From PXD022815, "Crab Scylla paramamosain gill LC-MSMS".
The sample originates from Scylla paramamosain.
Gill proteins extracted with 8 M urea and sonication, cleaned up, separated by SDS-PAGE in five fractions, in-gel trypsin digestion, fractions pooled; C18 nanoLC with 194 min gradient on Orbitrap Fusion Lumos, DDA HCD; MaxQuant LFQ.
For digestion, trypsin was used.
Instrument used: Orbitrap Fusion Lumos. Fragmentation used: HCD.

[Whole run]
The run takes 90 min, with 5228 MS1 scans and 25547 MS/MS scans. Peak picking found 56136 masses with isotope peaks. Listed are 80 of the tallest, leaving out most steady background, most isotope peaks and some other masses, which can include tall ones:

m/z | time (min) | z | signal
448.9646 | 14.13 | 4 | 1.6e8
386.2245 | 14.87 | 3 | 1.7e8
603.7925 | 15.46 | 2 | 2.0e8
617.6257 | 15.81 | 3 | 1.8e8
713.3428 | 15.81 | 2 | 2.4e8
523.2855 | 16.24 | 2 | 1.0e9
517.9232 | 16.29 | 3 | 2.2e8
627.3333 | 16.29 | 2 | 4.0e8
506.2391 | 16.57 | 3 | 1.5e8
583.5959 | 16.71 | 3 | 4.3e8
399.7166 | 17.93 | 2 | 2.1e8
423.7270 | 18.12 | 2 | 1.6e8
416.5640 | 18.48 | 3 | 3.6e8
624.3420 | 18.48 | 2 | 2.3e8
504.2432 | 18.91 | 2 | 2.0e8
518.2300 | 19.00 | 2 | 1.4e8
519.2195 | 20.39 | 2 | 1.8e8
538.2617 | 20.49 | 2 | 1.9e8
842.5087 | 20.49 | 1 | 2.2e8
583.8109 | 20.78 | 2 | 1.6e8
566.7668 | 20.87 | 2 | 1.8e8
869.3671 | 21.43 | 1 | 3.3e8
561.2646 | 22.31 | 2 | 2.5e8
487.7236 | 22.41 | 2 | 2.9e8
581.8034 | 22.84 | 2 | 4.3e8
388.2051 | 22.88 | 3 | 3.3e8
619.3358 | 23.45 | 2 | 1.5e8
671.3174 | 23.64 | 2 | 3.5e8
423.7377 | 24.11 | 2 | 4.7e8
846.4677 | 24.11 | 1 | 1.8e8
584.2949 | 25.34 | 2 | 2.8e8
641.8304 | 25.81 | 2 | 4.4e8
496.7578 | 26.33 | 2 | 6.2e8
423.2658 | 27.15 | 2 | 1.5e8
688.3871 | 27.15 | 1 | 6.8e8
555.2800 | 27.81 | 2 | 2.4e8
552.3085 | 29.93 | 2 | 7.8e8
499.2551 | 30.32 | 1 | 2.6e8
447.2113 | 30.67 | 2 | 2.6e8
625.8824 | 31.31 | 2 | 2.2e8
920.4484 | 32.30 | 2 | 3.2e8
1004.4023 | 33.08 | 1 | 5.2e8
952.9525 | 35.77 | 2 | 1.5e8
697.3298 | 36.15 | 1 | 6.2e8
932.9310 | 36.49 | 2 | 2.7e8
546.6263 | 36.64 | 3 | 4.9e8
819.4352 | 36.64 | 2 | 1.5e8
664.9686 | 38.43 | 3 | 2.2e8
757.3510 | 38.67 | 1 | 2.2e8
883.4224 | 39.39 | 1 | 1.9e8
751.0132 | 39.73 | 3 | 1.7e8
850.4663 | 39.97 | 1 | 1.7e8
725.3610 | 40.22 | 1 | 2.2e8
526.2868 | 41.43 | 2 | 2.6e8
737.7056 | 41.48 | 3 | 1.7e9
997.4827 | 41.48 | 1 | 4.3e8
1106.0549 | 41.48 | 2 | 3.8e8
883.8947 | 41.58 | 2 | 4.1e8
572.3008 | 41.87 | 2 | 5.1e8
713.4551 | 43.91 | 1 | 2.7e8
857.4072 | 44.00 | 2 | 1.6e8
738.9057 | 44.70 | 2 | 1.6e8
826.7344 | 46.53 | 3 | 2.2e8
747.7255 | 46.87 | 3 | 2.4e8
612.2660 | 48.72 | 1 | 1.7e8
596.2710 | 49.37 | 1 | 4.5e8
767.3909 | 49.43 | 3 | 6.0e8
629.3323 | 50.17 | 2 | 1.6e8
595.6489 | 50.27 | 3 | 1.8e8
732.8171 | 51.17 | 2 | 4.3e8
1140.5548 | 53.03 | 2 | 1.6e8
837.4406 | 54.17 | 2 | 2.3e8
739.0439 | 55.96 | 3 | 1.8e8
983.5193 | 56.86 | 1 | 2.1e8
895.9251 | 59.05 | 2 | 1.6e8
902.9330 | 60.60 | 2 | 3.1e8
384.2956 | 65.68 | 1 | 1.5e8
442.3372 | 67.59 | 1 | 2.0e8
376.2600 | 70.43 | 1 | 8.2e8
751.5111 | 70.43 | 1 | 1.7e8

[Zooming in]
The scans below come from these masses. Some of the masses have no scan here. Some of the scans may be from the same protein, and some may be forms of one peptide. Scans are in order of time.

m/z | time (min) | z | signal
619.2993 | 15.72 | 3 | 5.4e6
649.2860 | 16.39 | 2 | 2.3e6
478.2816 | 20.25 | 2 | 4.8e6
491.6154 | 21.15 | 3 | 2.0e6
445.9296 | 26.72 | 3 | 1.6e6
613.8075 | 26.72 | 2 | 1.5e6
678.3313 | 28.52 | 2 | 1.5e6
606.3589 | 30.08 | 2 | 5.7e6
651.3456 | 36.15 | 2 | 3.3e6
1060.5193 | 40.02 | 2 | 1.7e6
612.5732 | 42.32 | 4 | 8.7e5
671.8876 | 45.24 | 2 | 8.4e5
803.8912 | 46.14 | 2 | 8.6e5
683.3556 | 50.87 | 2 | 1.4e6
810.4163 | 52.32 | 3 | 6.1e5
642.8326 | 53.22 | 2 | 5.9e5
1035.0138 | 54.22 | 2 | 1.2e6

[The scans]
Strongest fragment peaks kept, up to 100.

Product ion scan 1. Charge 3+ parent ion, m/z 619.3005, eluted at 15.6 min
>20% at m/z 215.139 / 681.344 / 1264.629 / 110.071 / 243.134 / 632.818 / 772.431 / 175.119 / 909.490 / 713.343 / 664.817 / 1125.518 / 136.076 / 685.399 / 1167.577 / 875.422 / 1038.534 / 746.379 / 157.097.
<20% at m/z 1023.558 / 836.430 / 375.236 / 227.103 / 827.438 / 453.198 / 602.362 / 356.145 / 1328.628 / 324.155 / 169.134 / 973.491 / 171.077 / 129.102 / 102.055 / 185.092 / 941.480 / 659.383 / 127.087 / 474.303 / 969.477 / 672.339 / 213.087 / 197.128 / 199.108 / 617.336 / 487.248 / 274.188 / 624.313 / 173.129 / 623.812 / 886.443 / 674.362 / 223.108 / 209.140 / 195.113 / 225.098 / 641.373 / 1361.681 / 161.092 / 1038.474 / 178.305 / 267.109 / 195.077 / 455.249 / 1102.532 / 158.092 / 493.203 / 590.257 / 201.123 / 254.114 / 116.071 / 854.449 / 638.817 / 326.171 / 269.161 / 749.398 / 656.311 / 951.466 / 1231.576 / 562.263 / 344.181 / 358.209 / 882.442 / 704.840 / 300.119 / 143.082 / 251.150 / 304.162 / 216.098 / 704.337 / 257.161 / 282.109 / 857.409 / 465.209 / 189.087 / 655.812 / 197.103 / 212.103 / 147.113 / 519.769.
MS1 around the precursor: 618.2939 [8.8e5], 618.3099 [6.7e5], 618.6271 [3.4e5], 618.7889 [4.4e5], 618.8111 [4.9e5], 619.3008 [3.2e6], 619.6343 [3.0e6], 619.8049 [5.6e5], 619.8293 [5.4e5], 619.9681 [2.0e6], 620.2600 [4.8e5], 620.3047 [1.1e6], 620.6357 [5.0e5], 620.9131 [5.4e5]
Annotated peaks: y(1) +R = 175.119; y(2) +V = 274.188; y(3) +T = 375.236; y(4) +V = 474.303; y(5) +Q = 602.362; y(6) +M(+15.99) = 749.398; y(7) +S = 836.430; y(8) +H = 973.491; y(8) 2+ = 487.248; y(9) +E = 1102.532; y(10) +E = 1231.576; y(11) +P = 1328.628; y(11) 2+ = 664.817; y(12) 2+ +P = 713.343; b(2) +IE = 243.134; b(3) +T = 344.181; y(1)-NH3 = 158.092; y(2)-NH3 = 257.161; y(3)-NH3 = 358.209; y(6)-CH4SO = 685.399; y(7)-CH4SO = 772.431; y(8)-CH4SO = 909.490; y(8)-CH4SO 2+ = 455.249; y(9)-CH4SO = 1038.534; y(10)-CH4SO = 1167.577; y(11)-CH4SO = 1264.629; y(11)-CH4SO 2+ = 632.818; y(11)-H2O 2+ = 655.812; y(12)-CH4SO = 1361.681; y(12)-CH4SO 2+ = 681.344; y(12)-H2O 2+ = 704.337; b(3)-H2O = 326.171; a(2) = 215.139; internal-PPE = 324.155; internal-PEE = 356.145; internal-PPEE = 453.198; internal-PEEH = 493.203; internal-PPEEH = 590.257; immonium E = 102.055; immonium H = 110.071; y(11)-H2O 2+ iso1 = 656.311; y(12)-H2O 2+ iso1 = 704.840
Peptide candidates:
1) IETSPPEEHSM(+15.99)QVTVR, very strong, 99%
Protein: Ig-like domain-containing protein (O3P69_007661, A0AAW0UZC0)

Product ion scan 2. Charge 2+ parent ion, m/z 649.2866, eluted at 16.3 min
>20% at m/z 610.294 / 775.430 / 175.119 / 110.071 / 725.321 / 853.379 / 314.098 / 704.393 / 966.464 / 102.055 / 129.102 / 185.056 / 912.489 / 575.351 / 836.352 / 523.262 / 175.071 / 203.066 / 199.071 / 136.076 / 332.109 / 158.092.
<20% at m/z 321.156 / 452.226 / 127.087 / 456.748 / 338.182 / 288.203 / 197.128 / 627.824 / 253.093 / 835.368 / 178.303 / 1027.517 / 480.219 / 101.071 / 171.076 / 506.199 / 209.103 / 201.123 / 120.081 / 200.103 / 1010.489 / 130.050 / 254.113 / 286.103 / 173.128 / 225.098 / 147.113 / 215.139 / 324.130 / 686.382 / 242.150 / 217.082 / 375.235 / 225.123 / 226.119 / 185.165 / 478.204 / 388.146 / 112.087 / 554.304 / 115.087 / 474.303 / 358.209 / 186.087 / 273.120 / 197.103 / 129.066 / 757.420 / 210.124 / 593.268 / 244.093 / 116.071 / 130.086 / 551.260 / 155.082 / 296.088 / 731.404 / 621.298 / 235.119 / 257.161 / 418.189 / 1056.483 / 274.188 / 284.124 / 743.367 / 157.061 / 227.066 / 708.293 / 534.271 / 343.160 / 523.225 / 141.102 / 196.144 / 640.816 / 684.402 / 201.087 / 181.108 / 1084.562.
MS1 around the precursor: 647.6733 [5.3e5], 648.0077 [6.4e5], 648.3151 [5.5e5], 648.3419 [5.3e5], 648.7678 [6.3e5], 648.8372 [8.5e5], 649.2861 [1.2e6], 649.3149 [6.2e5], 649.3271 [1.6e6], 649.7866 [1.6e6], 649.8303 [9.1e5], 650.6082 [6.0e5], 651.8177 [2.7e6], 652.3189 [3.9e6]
Annotated peaks: y(1) +R = 175.119; y(2) +Y = 338.182; y(4) +GQ = 523.262; y(5) +S = 610.294; y(6) +D = 725.321; y(7) +Q = 853.379; y(8) +L = 966.464; b(2) +DS = 203.066; b(3) +E = 332.109; y(1)-NH3 = 158.092; y(2)-NH3 = 321.156; y(5)-NH3 = 593.268; y(6)-NH3 = 708.293; y(7)-H2O = 835.368; y(7)-NH3 = 836.352; y(7)-H2O 2+ = 418.189; b(2)-H2O = 185.056; b(3)-H2O = 314.098; a(2) = 175.071; internal-GQ = 186.087; internal-SE-H2O = 199.071; internal-SE = 217.082; internal-LQ = 242.150; internal-QD = 244.093; internal-SGQ = 273.120; internal-QDSG = 388.146; immonium Q = 101.071; immonium E = 102.055; immonium R-NH3 = 112.087; immonium Y = 136.076
Peptide candidates:
1) DSELQDSGQYR, very strong, 99%
Protein: Ig-like domain-containing protein (O3P69_007661, A0AAW0UZC0)

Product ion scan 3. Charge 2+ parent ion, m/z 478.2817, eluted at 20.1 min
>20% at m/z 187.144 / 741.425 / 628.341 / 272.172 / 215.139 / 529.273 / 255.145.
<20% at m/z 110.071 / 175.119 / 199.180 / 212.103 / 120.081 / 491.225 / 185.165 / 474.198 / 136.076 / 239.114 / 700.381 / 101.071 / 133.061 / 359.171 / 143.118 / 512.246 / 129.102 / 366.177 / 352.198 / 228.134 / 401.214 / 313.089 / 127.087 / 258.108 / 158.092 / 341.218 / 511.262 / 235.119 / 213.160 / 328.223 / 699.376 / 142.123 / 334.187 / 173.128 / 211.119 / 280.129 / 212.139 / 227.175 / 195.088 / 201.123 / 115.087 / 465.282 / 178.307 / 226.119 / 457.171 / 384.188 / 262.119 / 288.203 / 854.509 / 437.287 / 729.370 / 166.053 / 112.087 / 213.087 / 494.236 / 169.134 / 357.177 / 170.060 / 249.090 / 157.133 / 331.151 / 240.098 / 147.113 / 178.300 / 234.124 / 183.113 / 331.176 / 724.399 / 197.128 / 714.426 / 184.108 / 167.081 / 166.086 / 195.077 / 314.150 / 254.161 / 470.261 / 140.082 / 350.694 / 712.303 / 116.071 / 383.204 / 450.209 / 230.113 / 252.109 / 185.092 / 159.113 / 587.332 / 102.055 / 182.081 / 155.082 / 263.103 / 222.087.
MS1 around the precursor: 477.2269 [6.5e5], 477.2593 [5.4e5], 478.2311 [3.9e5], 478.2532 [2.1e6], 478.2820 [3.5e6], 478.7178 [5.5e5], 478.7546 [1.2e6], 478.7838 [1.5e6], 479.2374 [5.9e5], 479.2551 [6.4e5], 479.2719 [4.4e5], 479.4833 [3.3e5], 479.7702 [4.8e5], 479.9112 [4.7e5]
Annotated peaks: y(1) +R = 175.119; y(2) +P = 272.172; y(3) +E = 401.214; y(4) +Q = 529.273; y(5) +V = 628.341; y(6) +I = 741.425; y(7) +L = 854.509; b(2) +TL = 215.139; b(3) +I = 328.223; y(1)-NH3 = 158.092; y(2)-H2O = 254.161; y(2)-NH3 = 255.145; y(3)-H2O = 383.204; y(3)-NH3 = 384.188; y(4)-H2O = 511.262; y(4)-NH3 = 512.246; y(6)-NH3 = 724.399; b(2)-H2O = 197.128; a(2) = 187.144; internal-IV-CO = 185.165; internal-LI-CO = 199.180; internal-IV = 213.160; internal-LI = 227.175; internal-VQ = 228.134; internal-QE-CO = 230.113; internal-QE-H2O = 240.098; internal-QE = 258.108; internal-IVQ = 341.218; internal-VQE = 357.177; internal-IVQE = 470.261; immonium Q = 101.071; immonium E = 102.055; immonium R-NH3 = 112.087
Peptide candidates:
1) TLIVQEPR, very strong, 99%
Protein: Ig-like domain-containing protein (O3P69_007661, A0AAW0UZC0)

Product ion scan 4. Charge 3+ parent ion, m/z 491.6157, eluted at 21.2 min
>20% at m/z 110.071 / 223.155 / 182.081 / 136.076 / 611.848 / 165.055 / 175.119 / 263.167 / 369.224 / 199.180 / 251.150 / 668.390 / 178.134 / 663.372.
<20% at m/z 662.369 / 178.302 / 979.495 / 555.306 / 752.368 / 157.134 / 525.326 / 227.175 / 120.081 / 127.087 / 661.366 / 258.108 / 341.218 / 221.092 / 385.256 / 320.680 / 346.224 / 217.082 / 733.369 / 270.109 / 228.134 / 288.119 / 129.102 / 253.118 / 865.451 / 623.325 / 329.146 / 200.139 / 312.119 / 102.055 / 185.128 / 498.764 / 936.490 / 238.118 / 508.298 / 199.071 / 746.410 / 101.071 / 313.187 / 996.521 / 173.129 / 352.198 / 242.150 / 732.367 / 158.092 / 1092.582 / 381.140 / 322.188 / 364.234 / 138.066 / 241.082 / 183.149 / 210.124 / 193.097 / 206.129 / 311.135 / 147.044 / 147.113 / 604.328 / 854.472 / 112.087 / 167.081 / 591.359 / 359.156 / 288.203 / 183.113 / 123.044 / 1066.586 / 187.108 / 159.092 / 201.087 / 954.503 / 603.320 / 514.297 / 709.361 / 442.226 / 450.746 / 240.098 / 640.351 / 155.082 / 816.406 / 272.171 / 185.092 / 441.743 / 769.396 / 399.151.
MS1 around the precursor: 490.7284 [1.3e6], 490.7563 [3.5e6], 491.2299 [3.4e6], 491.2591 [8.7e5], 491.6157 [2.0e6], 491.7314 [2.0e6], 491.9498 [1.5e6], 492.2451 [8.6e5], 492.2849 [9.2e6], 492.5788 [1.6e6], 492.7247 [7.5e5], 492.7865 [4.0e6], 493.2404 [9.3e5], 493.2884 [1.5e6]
Annotated peaks: y(1) +R = 175.119; y(2) +P = 272.171; y(3) +P = 369.224; y(4) +R = 525.326; y(4) 2+ = 263.167; y(5) +D = 640.351; y(5) 2+ = 320.680; y(6) +E = 769.396; y(7) 2+ +I = 441.743; y(8) +N = 996.521; y(8) 2+ = 498.764; y(9) 2+ +I = 555.306; y(10) 2+ +L = 611.848; y(11) 2+ +I = 668.390; b(2) +HI = 251.150; b(3) +L = 364.234; b(5) +IN = 591.359; y(1)-NH3 = 158.092; y(3)-NH3 = 352.198; y(4)-NH3 = 508.298; y(5)-NH3 = 623.325; y(6)-NH3 = 752.368; y(7)-NH3 = 865.451; y(8)-NH3 = 979.495; y(9)-NH3 = 1092.582; b(3)-H2O = 346.224; a(2) = 223.155; internal-IL-CO = 199.180; internal-IN-CO = 200.139; internal-IL = 227.175; internal-IN = 228.134; internal-LIN = 341.218; immonium E = 102.055; immonium H = 110.071; immonium R-NH3 = 112.087
Peptide candidates:
1) HILINIEDRPPR, very strong, 99%
Protein: Ig-like domain-containing protein (O3P69_007661, A0AAW0UZC0)

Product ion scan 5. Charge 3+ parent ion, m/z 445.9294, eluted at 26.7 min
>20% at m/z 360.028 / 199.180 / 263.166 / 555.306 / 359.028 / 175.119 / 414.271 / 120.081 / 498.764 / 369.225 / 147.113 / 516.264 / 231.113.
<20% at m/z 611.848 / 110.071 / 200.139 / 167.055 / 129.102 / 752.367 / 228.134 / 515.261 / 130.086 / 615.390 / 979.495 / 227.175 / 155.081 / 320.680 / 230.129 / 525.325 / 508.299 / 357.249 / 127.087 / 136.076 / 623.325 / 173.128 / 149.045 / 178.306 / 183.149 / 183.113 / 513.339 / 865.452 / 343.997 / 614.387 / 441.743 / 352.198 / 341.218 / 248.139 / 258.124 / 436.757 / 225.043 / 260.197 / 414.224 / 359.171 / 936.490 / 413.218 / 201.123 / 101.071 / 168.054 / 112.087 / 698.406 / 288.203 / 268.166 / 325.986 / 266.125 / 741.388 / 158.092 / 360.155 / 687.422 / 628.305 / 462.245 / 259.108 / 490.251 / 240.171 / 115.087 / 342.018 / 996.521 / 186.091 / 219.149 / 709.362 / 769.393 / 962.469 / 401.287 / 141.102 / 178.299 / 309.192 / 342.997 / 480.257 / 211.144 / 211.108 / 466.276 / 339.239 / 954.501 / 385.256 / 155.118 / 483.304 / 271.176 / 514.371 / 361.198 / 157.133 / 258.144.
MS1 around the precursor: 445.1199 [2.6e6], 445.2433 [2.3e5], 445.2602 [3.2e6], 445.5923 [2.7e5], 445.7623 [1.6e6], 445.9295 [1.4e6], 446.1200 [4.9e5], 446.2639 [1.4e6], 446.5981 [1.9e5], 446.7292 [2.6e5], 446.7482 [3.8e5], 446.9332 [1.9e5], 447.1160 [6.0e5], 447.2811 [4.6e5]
Compared with scan 4, this peptide measures about 137.06 Da lighter. Shared peaks include scan 4's y(4) 2+, y(5) 2+, y(6), y(7) 2+, y(8), y(8) 2+, y(9) 2+ and y(10) 2+. Moved by the same mass: scan 4's b(3) to 227.175 (b(2) here).
Annotated peaks: y(1) +R = 175.119; y(3) +PP = 369.225; y(4) +R = 525.325; y(4) 2+ = 263.166; y(5) 2+ +D = 320.680; y(6) +E = 769.393; y(7) 2+ +I = 441.743; y(8) +N = 996.521; y(8) 2+ = 498.764; y(9) 2+ +I = 555.306; y(10) 2+ +L = 611.848; b(2) +IL = 227.175; y(1)-NH3 = 158.092; y(3)-NH3 = 352.198; y(4)-NH3 = 508.299; y(5)-NH3 = 623.325; y(6)-NH3 = 752.367; y(7)-NH3 = 865.452; y(8)-NH3 = 979.495; y(8)-NH3 2+ = 490.251; a(2) = 199.180; internal-LIN = 341.218; immonium R-NH3 = 112.087
Peptide candidates:
1) ILINIEDRPPR, very strong, 99%
Protein: Ig-like domain-containing protein (O3P69_007661, A0AAW0UZC0)

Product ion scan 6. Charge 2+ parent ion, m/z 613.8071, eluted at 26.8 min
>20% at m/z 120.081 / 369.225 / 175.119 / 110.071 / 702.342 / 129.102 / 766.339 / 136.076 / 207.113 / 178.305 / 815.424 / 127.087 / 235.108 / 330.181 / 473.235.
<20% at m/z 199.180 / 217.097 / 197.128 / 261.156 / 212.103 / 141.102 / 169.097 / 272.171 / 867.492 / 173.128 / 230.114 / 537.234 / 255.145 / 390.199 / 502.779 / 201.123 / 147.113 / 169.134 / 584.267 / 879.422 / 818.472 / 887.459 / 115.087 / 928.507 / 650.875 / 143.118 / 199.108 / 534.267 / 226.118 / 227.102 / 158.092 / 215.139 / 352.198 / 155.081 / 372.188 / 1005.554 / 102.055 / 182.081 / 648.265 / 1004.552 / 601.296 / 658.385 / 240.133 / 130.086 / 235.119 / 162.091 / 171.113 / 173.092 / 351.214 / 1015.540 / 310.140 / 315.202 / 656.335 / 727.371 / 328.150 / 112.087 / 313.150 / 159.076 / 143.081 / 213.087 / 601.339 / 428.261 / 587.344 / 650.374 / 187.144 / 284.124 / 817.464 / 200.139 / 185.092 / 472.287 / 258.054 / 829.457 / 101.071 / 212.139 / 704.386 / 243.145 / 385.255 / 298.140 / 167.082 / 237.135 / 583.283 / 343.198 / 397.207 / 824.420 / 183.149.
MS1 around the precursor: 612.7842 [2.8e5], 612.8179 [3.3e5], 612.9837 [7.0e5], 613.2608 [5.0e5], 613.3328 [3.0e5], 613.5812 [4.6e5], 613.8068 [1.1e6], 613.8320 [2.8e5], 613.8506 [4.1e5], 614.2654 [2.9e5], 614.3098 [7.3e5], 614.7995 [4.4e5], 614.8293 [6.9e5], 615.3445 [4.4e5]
Annotated peaks: y(1) +K = 147.113; y(3) +GG = 261.156; y(4) +E = 390.199; y(5) +M(+15.99) = 537.234; y(7) +TQ = 766.339; y(8) +I = 879.422; b(2) +FS = 235.108; y(1)-H2O = 129.102; y(1)-NH3 = 130.086; y(3)-H2O = 243.145; y(4)-H2O = 372.188; y(5)-CH4SO = 473.235; y(6)-CH4SO = 601.296; y(6)-NH3 = 648.265; y(7)-CH4SO = 702.342; y(8)-CH4SO = 815.424; y(9)-CH4SO = 928.507; y(10)-CH4SO = 1015.540; b(2)-H2O = 217.097; b(3)-H2O = 330.181; a(2) = 207.113; internal-ITQ = 343.198; immonium Q = 101.071; immonium E = 102.055; immonium F = 120.081
Peptide candidates:
1) FSLITQM(+15.99)EGGK, very strong, 99%
Protein: Ig-like domain-containing protein (O3P69_007661, A0AAW0UZC0)

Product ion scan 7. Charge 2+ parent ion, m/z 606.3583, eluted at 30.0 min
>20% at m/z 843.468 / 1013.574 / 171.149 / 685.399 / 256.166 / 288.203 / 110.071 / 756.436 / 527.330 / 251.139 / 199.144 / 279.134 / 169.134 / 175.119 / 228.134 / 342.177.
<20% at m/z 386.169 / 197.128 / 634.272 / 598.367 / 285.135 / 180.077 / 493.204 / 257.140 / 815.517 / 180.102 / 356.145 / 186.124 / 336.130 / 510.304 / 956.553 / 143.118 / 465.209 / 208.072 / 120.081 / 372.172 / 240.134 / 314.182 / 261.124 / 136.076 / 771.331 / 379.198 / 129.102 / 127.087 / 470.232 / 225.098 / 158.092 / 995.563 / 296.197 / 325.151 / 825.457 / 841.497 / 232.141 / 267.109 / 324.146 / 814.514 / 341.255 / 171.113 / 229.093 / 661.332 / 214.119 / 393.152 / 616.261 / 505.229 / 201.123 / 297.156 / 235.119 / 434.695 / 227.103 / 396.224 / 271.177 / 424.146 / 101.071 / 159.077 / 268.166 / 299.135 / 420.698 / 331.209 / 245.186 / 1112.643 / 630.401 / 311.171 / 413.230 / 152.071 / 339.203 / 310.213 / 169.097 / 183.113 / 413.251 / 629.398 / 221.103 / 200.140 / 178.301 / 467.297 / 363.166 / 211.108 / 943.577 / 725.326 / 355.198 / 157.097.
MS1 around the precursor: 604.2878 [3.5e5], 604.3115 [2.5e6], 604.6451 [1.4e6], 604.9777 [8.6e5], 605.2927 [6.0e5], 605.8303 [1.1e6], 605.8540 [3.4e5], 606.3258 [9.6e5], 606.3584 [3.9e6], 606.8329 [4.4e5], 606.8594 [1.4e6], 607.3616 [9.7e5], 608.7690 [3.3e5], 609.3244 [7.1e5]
Annotated peaks: y(1) +R = 175.119; y(2) +G = 232.141; y(3) +V = 331.209; y(5) +PV = 527.330; y(6) +A = 598.367; y(8) +AS = 756.436; y(9) +S = 843.468; y(10) +L = 956.553; y(11) +G = 1013.574; y(12) +V = 1112.643; b(2) +VV = 199.144; b(3) +G = 256.166; y(1)-NH3 = 158.092; y(3)-NH3 = 314.182; y(4)-NH3 = 413.251; y(5)-NH3 = 510.304; y(9)-H2O = 825.457; y(9)-H2O 2+ = 413.230; y(11)-H2O = 995.563; a(2) = 171.149; internal-VG-CO = 129.102; internal-GL-CO = 143.118; internal-VG = 157.097; internal-SA = 159.077; internal-AP = 169.097; internal-PV-CO = 169.134; internal-GL = 171.113; internal-LS-H2O = 183.113; internal-PV = 197.128; internal-LS = 201.123; internal-APV = 268.166; internal-PVV = 296.197; internal-SAPV = 355.198
Peptide candidates:
1) VVGLSASAPVVGR, very strong, 99%
Protein: Ig-like domain-containing protein (O3P69_007661, A0AAW0UZC0)

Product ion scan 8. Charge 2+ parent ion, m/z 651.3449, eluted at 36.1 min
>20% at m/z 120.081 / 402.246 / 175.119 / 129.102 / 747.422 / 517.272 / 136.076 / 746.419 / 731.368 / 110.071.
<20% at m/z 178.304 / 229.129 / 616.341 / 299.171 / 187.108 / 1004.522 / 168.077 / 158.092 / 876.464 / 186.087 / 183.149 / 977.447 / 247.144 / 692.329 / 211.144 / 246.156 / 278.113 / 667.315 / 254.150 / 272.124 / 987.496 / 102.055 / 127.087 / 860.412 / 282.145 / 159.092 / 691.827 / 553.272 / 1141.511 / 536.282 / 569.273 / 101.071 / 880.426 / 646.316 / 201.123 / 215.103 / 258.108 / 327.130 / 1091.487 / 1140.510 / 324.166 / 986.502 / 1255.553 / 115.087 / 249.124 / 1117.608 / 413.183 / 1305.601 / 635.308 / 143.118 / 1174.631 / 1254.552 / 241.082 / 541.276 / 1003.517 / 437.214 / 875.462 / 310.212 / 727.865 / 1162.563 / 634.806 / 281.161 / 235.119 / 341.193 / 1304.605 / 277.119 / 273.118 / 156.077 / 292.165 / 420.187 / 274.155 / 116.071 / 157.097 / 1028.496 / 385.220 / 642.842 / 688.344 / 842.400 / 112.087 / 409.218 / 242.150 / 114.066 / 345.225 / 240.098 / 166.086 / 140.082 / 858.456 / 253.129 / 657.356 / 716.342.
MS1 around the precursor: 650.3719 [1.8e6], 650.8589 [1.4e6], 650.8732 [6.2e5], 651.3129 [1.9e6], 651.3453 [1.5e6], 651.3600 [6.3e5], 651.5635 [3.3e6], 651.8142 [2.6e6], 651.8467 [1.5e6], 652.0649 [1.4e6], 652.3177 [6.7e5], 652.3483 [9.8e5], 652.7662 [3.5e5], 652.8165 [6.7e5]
Annotated peaks: y(1) +R = 175.119; y(3) +FD = 437.214; y(4) +V = 536.282; y(6) +PI = 746.419; y(7) +E = 875.462; y(8) +Q = 1003.517; b(2) +QG = 186.087; b(3) +I = 299.171; y(2)-NH3 = 273.118; y(3)-NH3 = 420.187; y(8)-NH3 = 986.502; b(2)-H2O = 168.077; b(3)-H2O = 281.161; b(3)-NH3 = 282.145; b(4)-H2O = 409.218; b(6)-H2O = 635.308; a(1) = 101.071; a(2) = 158.092; internal-PIV = 310.212; immonium E = 102.055; immonium R-NH3 = 112.087; immonium F = 120.081
Peptide candidates:
1) QGIQEPIVFDR, very strong, 99%
Protein: Ig-like domain-containing protein (O3P69_007661, A0AAW0UZC0)

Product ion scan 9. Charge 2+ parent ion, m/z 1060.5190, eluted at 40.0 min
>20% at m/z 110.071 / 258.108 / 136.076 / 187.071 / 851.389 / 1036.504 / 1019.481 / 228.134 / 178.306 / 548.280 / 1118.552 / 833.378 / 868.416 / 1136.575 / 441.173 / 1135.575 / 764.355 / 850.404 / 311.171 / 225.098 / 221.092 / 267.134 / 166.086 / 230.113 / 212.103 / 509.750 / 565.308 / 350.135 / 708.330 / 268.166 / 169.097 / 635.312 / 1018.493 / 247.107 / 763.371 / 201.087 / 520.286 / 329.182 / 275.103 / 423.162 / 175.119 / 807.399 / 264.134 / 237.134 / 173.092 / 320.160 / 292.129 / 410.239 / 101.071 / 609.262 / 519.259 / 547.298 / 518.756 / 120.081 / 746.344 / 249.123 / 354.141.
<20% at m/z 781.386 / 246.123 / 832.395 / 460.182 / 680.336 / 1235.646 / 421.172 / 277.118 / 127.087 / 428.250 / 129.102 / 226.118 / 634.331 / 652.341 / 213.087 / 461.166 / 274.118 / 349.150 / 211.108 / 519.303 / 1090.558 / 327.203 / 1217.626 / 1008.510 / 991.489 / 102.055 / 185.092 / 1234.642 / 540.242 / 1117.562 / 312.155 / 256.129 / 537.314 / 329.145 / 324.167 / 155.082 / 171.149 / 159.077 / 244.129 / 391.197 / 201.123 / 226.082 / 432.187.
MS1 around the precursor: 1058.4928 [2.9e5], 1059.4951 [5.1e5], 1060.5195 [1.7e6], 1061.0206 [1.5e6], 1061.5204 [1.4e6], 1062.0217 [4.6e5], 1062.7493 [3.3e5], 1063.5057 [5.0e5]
Annotated peaks: y(1) +F = 166.086; y(2) +T = 267.134; b(2) +QT = 230.113; b(3) +V = 329.182; b(4) +V = 428.250; b(5) +H = 565.308; b(6) +S = 652.341; b(7) +E = 781.386; b(8) +S = 868.416; b(10) +PA = 1036.504; b(10) 2+ = 518.756; b(11) +V = 1135.575; b(12) +V = 1234.642; y(2)-H2O = 249.123; y(3)-H2O = 320.160; y(4)-H2O = 391.197; b(2)-H2O = 212.103; b(2)-NH3 = 213.087; b(3)-H2O = 311.171; b(3)-NH3 = 312.155; b(4)-H2O = 410.239; b(5)-H2O = 547.298; b(5)-NH3 = 548.280; b(6)-H2O = 634.331; b(6)-NH3 = 635.312; b(7)-NH3 = 764.355; b(8)-H2O = 850.404; b(8)-NH3 = 851.389; b(10)-H2O = 1018.493; b(10)-NH3 = 1019.481; b(10)-H2O 2+ = 509.750; b(11)-H2O = 1117.562; b(11)-NH3 = 1118.552; b(12)-NH3 = 1217.626; a(1) = 101.071; a(5) = 537.314; a(10) = 1008.510; internal-AT-H2O = 155.082; internal-GE-CO = 159.077; internal-PA = 169.097; internal-AT = 173.092; internal-SP = 185.092; internal-GE = 187.071; internal-EA = 201.087; internal-TV = 201.123; internal-YG = 221.092; internal-HS = 225.098; internal-AAT-H2O = 226.118; internal-VQ = 228.134; internal-VH = 237.134; internal-AAT = 244.129; internal-SPA = 256.129; internal-GEA = 258.108; internal-QY-CO = 264.134; internal-PAV = 268.166; internal-QY = 292.129; internal-VHS = 324.167; internal-VVQ = 327.203; internal-GEAA = 329.145; internal-QYG = 349.150; internal-YGE = 350.135; internal-HSE = 354.141; internal-YGEA = 421.172; internal-HSES = 441.173; immonium E = 102.055; immonium H = 110.071; immonium F = 120.081; immonium Y = 136.076; b(10) 2+ iso1 = 519.259; b(11) iso1 = 1136.575; b(12) iso1 = 1235.646
Peptide candidates:
1) QTVVHSESPAVVQYGEAATF, very strong, 99%
Protein: Ig-like domain-containing protein (O3P69_007661, A0AAW0UZC0)

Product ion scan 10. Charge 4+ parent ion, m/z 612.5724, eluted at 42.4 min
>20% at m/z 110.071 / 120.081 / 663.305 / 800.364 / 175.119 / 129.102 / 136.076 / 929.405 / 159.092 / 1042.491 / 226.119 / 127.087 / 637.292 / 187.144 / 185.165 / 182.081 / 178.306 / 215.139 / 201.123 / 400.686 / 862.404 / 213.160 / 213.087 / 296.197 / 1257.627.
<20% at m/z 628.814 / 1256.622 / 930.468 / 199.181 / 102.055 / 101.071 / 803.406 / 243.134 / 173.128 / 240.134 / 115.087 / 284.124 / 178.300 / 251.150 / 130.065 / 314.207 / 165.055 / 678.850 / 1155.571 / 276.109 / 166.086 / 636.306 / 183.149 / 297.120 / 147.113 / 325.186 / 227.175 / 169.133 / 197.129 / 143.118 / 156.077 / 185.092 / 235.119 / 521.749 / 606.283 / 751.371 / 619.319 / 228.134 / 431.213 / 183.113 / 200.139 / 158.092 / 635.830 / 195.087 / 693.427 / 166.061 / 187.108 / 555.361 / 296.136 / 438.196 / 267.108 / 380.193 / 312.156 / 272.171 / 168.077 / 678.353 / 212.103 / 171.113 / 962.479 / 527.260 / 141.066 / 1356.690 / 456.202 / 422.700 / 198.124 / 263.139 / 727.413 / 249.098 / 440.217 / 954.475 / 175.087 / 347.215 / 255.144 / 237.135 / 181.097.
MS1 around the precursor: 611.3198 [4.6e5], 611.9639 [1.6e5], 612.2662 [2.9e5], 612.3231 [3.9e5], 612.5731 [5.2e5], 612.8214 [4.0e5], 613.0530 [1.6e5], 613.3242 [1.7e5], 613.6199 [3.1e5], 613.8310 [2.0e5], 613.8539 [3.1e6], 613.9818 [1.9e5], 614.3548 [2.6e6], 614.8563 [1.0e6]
Annotated peaks: y(1) +R = 175.119; y(5) = 606.283; y(6) +G = 663.305; y(7) +H = 800.364; y(7) 2+ = 400.686; y(8) +E = 929.405; y(9) +L = 1042.491; y(9) 2+ = 521.749; y(10) +I = 1155.571; y(11) +T = 1256.622; y(11) 2+ = 628.814; y(12) 2+ +V = 678.353; b(7) = 751.371; b(8) 2+ +Q = 440.217; y(8)-H2O 2+ = 456.202; b(2)-H2O = 168.077; b(3)-H2O = 296.136; b(3)-NH3 = 297.120; b(6)-H2O = 636.306; b(6)-NH3 = 637.292; b(8)-NH3 = 862.404; b(8)-H2O 2+ = 431.213; a(1) = 101.071; a(2) = 158.092; internal-LVT-H2O = 296.197; internal-LVT = 314.207; internal-PQV = 325.186; internal-LEH = 380.193; internal-PDPQ = 438.196; immonium E = 102.055; immonium H = 110.071; y(12) 2+ iso1 = 678.850; y(11) iso1 = 1257.627
Peptide candidates:
1) QGQKPDPQVLVTILEHGSQSER via the M+1 peak, very strong, 99%
Protein: Ig-like domain-containing protein (O3P69_007661, A0AAW0UZC0)

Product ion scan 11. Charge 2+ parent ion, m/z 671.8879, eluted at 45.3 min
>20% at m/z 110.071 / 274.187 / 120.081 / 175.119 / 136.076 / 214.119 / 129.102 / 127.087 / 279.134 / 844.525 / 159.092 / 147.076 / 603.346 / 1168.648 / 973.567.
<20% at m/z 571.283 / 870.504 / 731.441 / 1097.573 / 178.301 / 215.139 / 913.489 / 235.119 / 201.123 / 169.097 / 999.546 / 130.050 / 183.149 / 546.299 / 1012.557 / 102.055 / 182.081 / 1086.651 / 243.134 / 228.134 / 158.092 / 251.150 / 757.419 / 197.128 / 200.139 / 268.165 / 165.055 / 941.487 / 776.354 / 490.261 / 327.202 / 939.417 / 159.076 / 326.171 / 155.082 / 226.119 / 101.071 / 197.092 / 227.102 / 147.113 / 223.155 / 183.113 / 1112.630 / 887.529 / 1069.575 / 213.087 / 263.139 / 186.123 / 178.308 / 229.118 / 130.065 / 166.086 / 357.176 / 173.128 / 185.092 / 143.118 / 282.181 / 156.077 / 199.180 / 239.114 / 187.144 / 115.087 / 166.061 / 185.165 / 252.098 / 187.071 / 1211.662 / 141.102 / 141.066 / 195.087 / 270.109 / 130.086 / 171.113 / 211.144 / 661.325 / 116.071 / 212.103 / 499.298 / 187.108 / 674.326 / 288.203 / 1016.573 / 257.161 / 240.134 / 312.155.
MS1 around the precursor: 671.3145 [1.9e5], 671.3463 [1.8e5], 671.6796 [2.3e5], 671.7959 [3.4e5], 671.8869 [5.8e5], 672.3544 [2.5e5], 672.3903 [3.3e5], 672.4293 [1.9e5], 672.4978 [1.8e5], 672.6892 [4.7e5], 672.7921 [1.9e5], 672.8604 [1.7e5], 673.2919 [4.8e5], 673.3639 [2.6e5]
Annotated peaks: y(1) +R = 175.119; y(2) +V = 274.187; y(4) +TD = 490.261; y(5) +L = 603.346; y(7) +LK(+43.01) = 887.529; y(8) +E = 1016.573; b(2) +VN = 214.119; b(3) +L = 327.202; b(10) = 1168.648; y(1)-NH3 = 158.092; y(2)-NH3 = 257.161; y(6)-NH3 = 757.419; y(7)-NH3 = 870.504; y(8)-NH3 = 999.546; y(9)-NH3 = 1112.630; b(2)-NH3 = 197.092; a(2) = 186.123; internal-NLE = 357.176; immonium E = 102.055
Peptide candidates:
1) VNLELK(+43.01)LTDVR, very weak, 35%
Protein: Ig-like domain-containing protein (O3P69_007661, A0AAW0UZC0), if the peptide is right

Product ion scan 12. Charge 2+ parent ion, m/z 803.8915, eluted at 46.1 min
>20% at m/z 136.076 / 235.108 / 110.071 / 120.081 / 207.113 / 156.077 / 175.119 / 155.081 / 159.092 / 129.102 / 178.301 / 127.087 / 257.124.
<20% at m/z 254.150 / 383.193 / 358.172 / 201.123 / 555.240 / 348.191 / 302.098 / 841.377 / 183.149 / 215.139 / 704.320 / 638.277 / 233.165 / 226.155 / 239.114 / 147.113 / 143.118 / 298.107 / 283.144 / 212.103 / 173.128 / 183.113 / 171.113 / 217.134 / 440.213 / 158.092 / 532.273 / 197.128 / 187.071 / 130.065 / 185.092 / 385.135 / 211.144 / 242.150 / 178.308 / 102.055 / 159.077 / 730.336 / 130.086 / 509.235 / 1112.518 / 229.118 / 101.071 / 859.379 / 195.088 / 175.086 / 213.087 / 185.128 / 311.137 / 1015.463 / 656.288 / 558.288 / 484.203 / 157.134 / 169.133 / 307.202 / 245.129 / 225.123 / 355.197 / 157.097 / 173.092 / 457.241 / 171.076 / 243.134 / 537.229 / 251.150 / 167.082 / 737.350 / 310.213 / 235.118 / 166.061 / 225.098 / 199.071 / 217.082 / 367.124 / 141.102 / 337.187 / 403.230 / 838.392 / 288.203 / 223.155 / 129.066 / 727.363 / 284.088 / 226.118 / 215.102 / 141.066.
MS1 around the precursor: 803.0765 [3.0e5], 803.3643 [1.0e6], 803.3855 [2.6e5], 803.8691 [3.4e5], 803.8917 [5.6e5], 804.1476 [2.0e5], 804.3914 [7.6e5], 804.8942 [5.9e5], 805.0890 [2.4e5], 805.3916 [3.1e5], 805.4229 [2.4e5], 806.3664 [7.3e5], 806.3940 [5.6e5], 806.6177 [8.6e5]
Annotated peaks: y(1) +H = 156.077; y(2) +T = 257.124; y(3) +T = 358.172; y(4) +V = 457.241; y(5) +T = 558.288; y(7) +GD = 730.336; y(8) +E = 859.379; y(10) +GV = 1015.463; y(11) +P = 1112.518; b(2) +YA = 235.108; b(3) +I = 348.191; y(2)-H2O = 239.114; a(2) = 207.113; internal-PG-CO = 127.087; internal-GV-CO = 129.102; internal-PG = 155.081; internal-GV = 157.097; internal-AI-CO = 157.134; internal-EG-CO = 159.077; internal-TV-CO = 173.128; internal-TV-H2O = 183.113; internal-AI = 185.128; internal-EG = 187.071; internal-DT-H2O = 199.071; internal-TV = 201.123; internal-DT = 217.082; internal-FP-CO = 217.134; internal-VE = 229.118; internal-FP = 245.129; internal-PGV = 254.150; internal-EGD-H2O = 284.088; internal-EGD = 302.098; internal-PGVE = 383.193; internal-PGVEG = 440.213; internal-PGVEGD = 555.240; immonium E = 102.055; immonium H = 110.071; immonium F = 120.081; immonium Y = 136.076
Peptide candidates:
1) YAIFPGVEGDTVTTH, very strong, 99%
Protein: Ig-like domain-containing protein (O3P69_007661, A0AAW0UZC0)

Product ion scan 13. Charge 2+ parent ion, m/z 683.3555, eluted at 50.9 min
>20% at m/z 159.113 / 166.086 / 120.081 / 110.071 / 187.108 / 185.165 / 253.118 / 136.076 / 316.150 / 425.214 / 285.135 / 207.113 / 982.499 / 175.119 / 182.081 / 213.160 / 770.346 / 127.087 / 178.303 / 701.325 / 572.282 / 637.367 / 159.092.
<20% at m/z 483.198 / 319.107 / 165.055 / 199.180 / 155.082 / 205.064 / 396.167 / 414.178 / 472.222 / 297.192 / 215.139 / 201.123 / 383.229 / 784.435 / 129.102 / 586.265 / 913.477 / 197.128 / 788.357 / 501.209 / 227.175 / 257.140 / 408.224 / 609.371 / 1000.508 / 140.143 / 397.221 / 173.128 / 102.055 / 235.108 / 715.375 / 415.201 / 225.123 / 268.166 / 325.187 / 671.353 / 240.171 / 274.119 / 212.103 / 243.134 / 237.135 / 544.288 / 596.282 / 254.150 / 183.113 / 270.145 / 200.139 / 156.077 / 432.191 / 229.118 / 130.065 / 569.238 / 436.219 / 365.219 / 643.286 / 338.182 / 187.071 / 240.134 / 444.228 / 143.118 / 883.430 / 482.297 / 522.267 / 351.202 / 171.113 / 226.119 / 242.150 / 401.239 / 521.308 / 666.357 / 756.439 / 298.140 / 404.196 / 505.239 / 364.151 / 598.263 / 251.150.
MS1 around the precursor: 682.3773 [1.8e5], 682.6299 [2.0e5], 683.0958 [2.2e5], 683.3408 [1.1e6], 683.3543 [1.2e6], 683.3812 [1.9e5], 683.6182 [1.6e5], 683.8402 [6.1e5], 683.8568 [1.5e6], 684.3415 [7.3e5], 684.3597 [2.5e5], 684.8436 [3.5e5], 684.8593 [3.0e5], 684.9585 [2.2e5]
Annotated peaks: y(1) +F = 166.086; y(2) +S = 253.118; b(2) +LV = 213.160; b(4) +ST = 401.239; b(6) +VH = 637.367; b(7) +F = 784.435; b(8) +E = 913.477; b(9) +S = 1000.508; y(2)-H2O = 235.108; b(4)-H2O = 383.229; b(5)-H2O = 482.297; b(9)-H2O = 982.499; a(2) = 185.165; a(6) = 609.371; a(7) = 756.439; internal-TVH = 338.182; internal-FES = 364.151; internal-HFE-H2O = 396.167; internal-HFE = 414.178; internal-STVH = 425.214; internal-HFES = 501.209; immonium E = 102.055; immonium H = 110.071; immonium F = 120.081
Peptide candidates:
1) LVSTVHFESISF, very strong, 99%
Protein: Ig-like domain-containing protein (O3P69_007661, A0AAW0UZC0)

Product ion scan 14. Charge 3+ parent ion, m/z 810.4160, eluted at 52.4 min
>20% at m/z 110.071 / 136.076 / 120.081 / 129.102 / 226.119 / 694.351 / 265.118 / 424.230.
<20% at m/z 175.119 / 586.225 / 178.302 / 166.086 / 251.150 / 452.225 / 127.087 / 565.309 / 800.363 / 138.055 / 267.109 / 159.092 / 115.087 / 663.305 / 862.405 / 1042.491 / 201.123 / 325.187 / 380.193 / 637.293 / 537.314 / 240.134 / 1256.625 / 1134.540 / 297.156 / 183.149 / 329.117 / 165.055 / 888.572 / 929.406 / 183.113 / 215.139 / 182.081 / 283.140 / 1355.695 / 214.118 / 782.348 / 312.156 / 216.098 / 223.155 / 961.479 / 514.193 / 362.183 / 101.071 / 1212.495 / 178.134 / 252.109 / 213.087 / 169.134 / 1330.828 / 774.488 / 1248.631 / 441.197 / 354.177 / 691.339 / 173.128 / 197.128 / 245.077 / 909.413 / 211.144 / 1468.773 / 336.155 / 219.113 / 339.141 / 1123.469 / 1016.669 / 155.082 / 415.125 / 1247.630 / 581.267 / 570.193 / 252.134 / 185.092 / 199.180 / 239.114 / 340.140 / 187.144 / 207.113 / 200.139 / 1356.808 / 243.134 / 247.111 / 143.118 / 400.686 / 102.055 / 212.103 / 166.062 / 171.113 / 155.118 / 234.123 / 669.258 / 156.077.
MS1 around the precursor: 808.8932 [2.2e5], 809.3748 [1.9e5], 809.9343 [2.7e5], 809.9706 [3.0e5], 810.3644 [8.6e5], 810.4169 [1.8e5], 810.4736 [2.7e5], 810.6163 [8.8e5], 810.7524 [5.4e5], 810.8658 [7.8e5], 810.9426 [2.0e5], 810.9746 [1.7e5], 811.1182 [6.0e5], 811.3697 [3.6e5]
Annotated peaks: y(1) +R = 175.119; y(6) = 663.305; y(7) +H = 800.363; y(7) 2+ = 400.686; y(8) +E = 929.406; y(9) +L = 1042.491; y(11) +TI = 1256.625; y(12) +V = 1355.695; y(13) +L = 1468.773; b(6) = 637.293; b(8) +PQ = 862.405; b(9) +V = 961.479; y(7)-H2O = 782.348; internal-PQV = 325.187; internal-LEH-H2O = 362.183; internal-LEH = 380.193; immonium Q = 101.071; immonium E = 102.055; immonium H = 110.071
Peptide candidates:
1) (-17.03)-QGQKPDPQVLVTILEHGSQSER, strong, 90%
Protein: Ig-like domain-containing protein (O3P69_007661, A0AAW0UZC0)

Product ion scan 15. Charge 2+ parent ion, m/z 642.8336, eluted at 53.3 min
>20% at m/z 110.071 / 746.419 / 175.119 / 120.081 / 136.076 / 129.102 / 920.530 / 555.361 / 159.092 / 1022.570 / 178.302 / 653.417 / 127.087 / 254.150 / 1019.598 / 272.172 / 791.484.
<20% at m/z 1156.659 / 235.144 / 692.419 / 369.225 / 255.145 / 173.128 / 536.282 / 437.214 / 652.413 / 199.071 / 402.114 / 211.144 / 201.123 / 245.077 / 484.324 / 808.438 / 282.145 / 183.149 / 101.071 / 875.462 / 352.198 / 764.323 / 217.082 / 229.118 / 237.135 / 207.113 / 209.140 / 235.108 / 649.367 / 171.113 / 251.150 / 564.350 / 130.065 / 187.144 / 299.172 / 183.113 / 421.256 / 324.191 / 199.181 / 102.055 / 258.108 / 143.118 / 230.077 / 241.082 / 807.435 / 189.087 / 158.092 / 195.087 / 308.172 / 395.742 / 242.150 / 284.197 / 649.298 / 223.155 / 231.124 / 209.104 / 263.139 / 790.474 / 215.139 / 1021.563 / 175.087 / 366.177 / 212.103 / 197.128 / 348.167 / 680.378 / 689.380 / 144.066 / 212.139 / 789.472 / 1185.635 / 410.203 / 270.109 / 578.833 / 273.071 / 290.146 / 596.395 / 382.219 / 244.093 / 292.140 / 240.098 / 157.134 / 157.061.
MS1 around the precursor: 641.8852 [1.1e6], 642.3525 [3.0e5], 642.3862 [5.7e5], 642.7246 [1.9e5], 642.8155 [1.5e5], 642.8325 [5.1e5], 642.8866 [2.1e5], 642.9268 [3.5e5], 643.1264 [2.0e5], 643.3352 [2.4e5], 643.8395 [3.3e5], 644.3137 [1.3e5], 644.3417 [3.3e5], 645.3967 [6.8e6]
Compared with scan 8, this peptide measures about 17.02 Da lighter. The peaks in common include that scan's y(1), y(3), y(4), y(6) and y(7). Shifted by that mass: scan 8's b(3) to 282.145.
Annotated peaks: y(1) +R = 175.119; y(2) +D = 290.146; y(3) +F = 437.214; y(4) +V = 536.282; y(5) +I = 649.367; y(6) +P = 746.419; y(7) +E = 875.462; b(3) +(-17.03)-QGI = 282.145; b(4) +Q = 410.203; y(1)-NH3 = 158.092; a(3) = 254.150; internal-GIQ = 299.172; immonium Q = 101.071; immonium E = 102.055; immonium F = 120.081
Peptide candidates:
1) (-17.03)-QGIQEPIVFDR, very strong, 99%
Protein: Ig-like domain-containing protein (O3P69_007661, A0AAW0UZC0)

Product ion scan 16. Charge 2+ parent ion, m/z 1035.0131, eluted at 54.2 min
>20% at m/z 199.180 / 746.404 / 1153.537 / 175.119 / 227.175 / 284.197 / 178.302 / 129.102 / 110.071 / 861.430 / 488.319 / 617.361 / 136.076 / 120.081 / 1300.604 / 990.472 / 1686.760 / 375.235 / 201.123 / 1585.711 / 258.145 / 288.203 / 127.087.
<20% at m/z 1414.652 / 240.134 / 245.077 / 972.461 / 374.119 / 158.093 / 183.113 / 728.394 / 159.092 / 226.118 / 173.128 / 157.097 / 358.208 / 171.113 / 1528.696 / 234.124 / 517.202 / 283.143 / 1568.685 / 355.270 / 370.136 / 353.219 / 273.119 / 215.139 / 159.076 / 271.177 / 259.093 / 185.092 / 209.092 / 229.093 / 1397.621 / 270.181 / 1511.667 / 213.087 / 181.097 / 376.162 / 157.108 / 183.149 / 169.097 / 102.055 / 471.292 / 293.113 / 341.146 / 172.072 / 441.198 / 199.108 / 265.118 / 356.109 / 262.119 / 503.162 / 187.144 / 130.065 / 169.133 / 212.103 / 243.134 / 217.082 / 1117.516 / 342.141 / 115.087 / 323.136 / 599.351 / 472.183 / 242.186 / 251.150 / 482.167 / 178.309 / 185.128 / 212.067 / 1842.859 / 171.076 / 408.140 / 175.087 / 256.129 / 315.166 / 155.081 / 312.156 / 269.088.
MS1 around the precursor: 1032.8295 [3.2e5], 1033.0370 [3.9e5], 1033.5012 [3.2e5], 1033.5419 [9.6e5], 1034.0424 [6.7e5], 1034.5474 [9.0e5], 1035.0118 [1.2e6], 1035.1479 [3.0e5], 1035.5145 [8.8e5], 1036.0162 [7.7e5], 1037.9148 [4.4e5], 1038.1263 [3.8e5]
Annotated peaks: y(1) +R = 175.119; y(2) +L = 288.203; y(3) +S = 375.235; y(4) +L = 488.319; y(5) +E = 617.361; y(6) +E = 746.404; y(7) +D = 861.430; y(8) +E = 990.472; y(9) +Y = 1153.537; y(10) +F = 1300.604; y(11) +N = 1414.652; y(12) +N = 1528.696; y(13) +G = 1585.711; y(14) +T = 1686.760; y(16) +GV = 1842.859; b(2) +LL = 227.175; b(3) +G = 284.197; y(1)-H2O = 157.108; y(1)-NH3 = 158.093; y(2)-NH3 = 271.177; y(3)-NH3 = 358.208; y(4)-NH3 = 471.292; y(5)-H2O = 599.351; y(6)-H2O = 728.394; y(8)-H2O = 972.461; y(11)-NH3 = 1397.621; y(12)-NH3 = 1511.667; y(13)-NH3 = 1568.685; a(2) = 199.180; internal-GV-CO = 129.102; internal-GV = 157.097; internal-TG = 159.076; internal-LG = 171.113; internal-GN = 172.072; internal-VT-CO = 173.128; internal-VT-H2O = 183.113; internal-VT = 201.123; internal-EL-CO = 215.139; internal-ED-CO = 217.082; internal-NN = 229.093; internal-NF-CO = 234.124; internal-GVT-H2O = 240.134; internal-EL = 243.134; internal-ED = 245.077; internal-GVT = 258.145; internal-EE = 259.093; internal-NF = 262.119; internal-YE-CO = 265.118; internal-LGV = 270.181; internal-TGN = 273.119; internal-YE = 293.113; internal-GVTG = 315.166; internal-EDE-H2O = 356.109; internal-EDE = 374.119; internal-NNF = 376.162; internal-YED = 408.140; internal-EDEE = 503.162; immonium E = 102.055; immonium F = 120.081; immonium Y = 136.076
Peptide candidates:
1) LLGVTGNNFYEDEELSLR, very strong, 99%
Protein: Ig-like domain-containing protein (O3P69_007661, A0AAW0UZC0)

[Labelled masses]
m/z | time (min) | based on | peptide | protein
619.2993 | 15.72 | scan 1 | IETSPPEEHSM(+15.99)QVTVR | Ig-like domain-containing protein (A0AAW0UZC0)
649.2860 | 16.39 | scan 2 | DSELQDSGQYR | Ig-like domain-containing protein (A0AAW0UZC0)
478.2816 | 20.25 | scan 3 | TLIVQEPR | Ig-like domain-containing protein (A0AAW0UZC0)
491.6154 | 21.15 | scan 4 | HILINIEDRPPR | Ig-like domain-containing protein (A0AAW0UZC0)
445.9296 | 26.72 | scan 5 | ILINIEDRPPR | Ig-like domain-containing protein (A0AAW0UZC0)
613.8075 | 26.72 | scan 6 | FSLITQM(+15.99)EGGK | Ig-like domain-containing protein (A0AAW0UZC0)
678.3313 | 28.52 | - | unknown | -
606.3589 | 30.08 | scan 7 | VVGLSASAPVVGR | Ig-like domain-containing protein (A0AAW0UZC0)
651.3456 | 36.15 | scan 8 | QGIQEPIVFDR | Ig-like domain-containing protein (A0AAW0UZC0)
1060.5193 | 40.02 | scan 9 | QTVVHSESPAVVQYGEAATF | Ig-like domain-containing protein (A0AAW0UZC0)
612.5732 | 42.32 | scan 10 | QGQKPDPQVLVTILEHGSQSER via the M+1 peak | Ig-like domain-containing protein (A0AAW0UZC0)
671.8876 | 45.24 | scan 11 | VNLELK(+43.01)LTDVR (only a guess) | Ig-like domain-containing protein (A0AAW0UZC0), if the peptide is right
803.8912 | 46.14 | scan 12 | YAIFPGVEGDTVTTH | Ig-like domain-containing protein (A0AAW0UZC0)
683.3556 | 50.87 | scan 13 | LVSTVHFESISF | Ig-like domain-containing protein (A0AAW0UZC0)
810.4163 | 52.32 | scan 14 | (-17.03)-QGQKPDPQVLVTILEHGSQSER | Ig-like domain-containing protein (A0AAW0UZC0)
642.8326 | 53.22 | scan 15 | (-17.03)-QGIQEPIVFDR | Ig-like domain-containing protein (A0AAW0UZC0)
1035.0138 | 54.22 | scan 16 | LLGVTGNNFYEDEELSLR | Ig-like domain-containing protein (A0AAW0UZC0)

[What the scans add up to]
- Scans 1, 2, 3, 4, 5, 6, 7, 8, 9, 10, 12, 13, 14, 15 and 16: 13 peptides of Ig-like domain-containing protein (O3P69_007661, A0AAW0UZC0). These scans cover residues 142-160, 183-224, 294-309, 374-385, 401-430, 668-678, 700-712, 745-759 and 948-958 of its 1457 residues. Scan 11 may belong here too.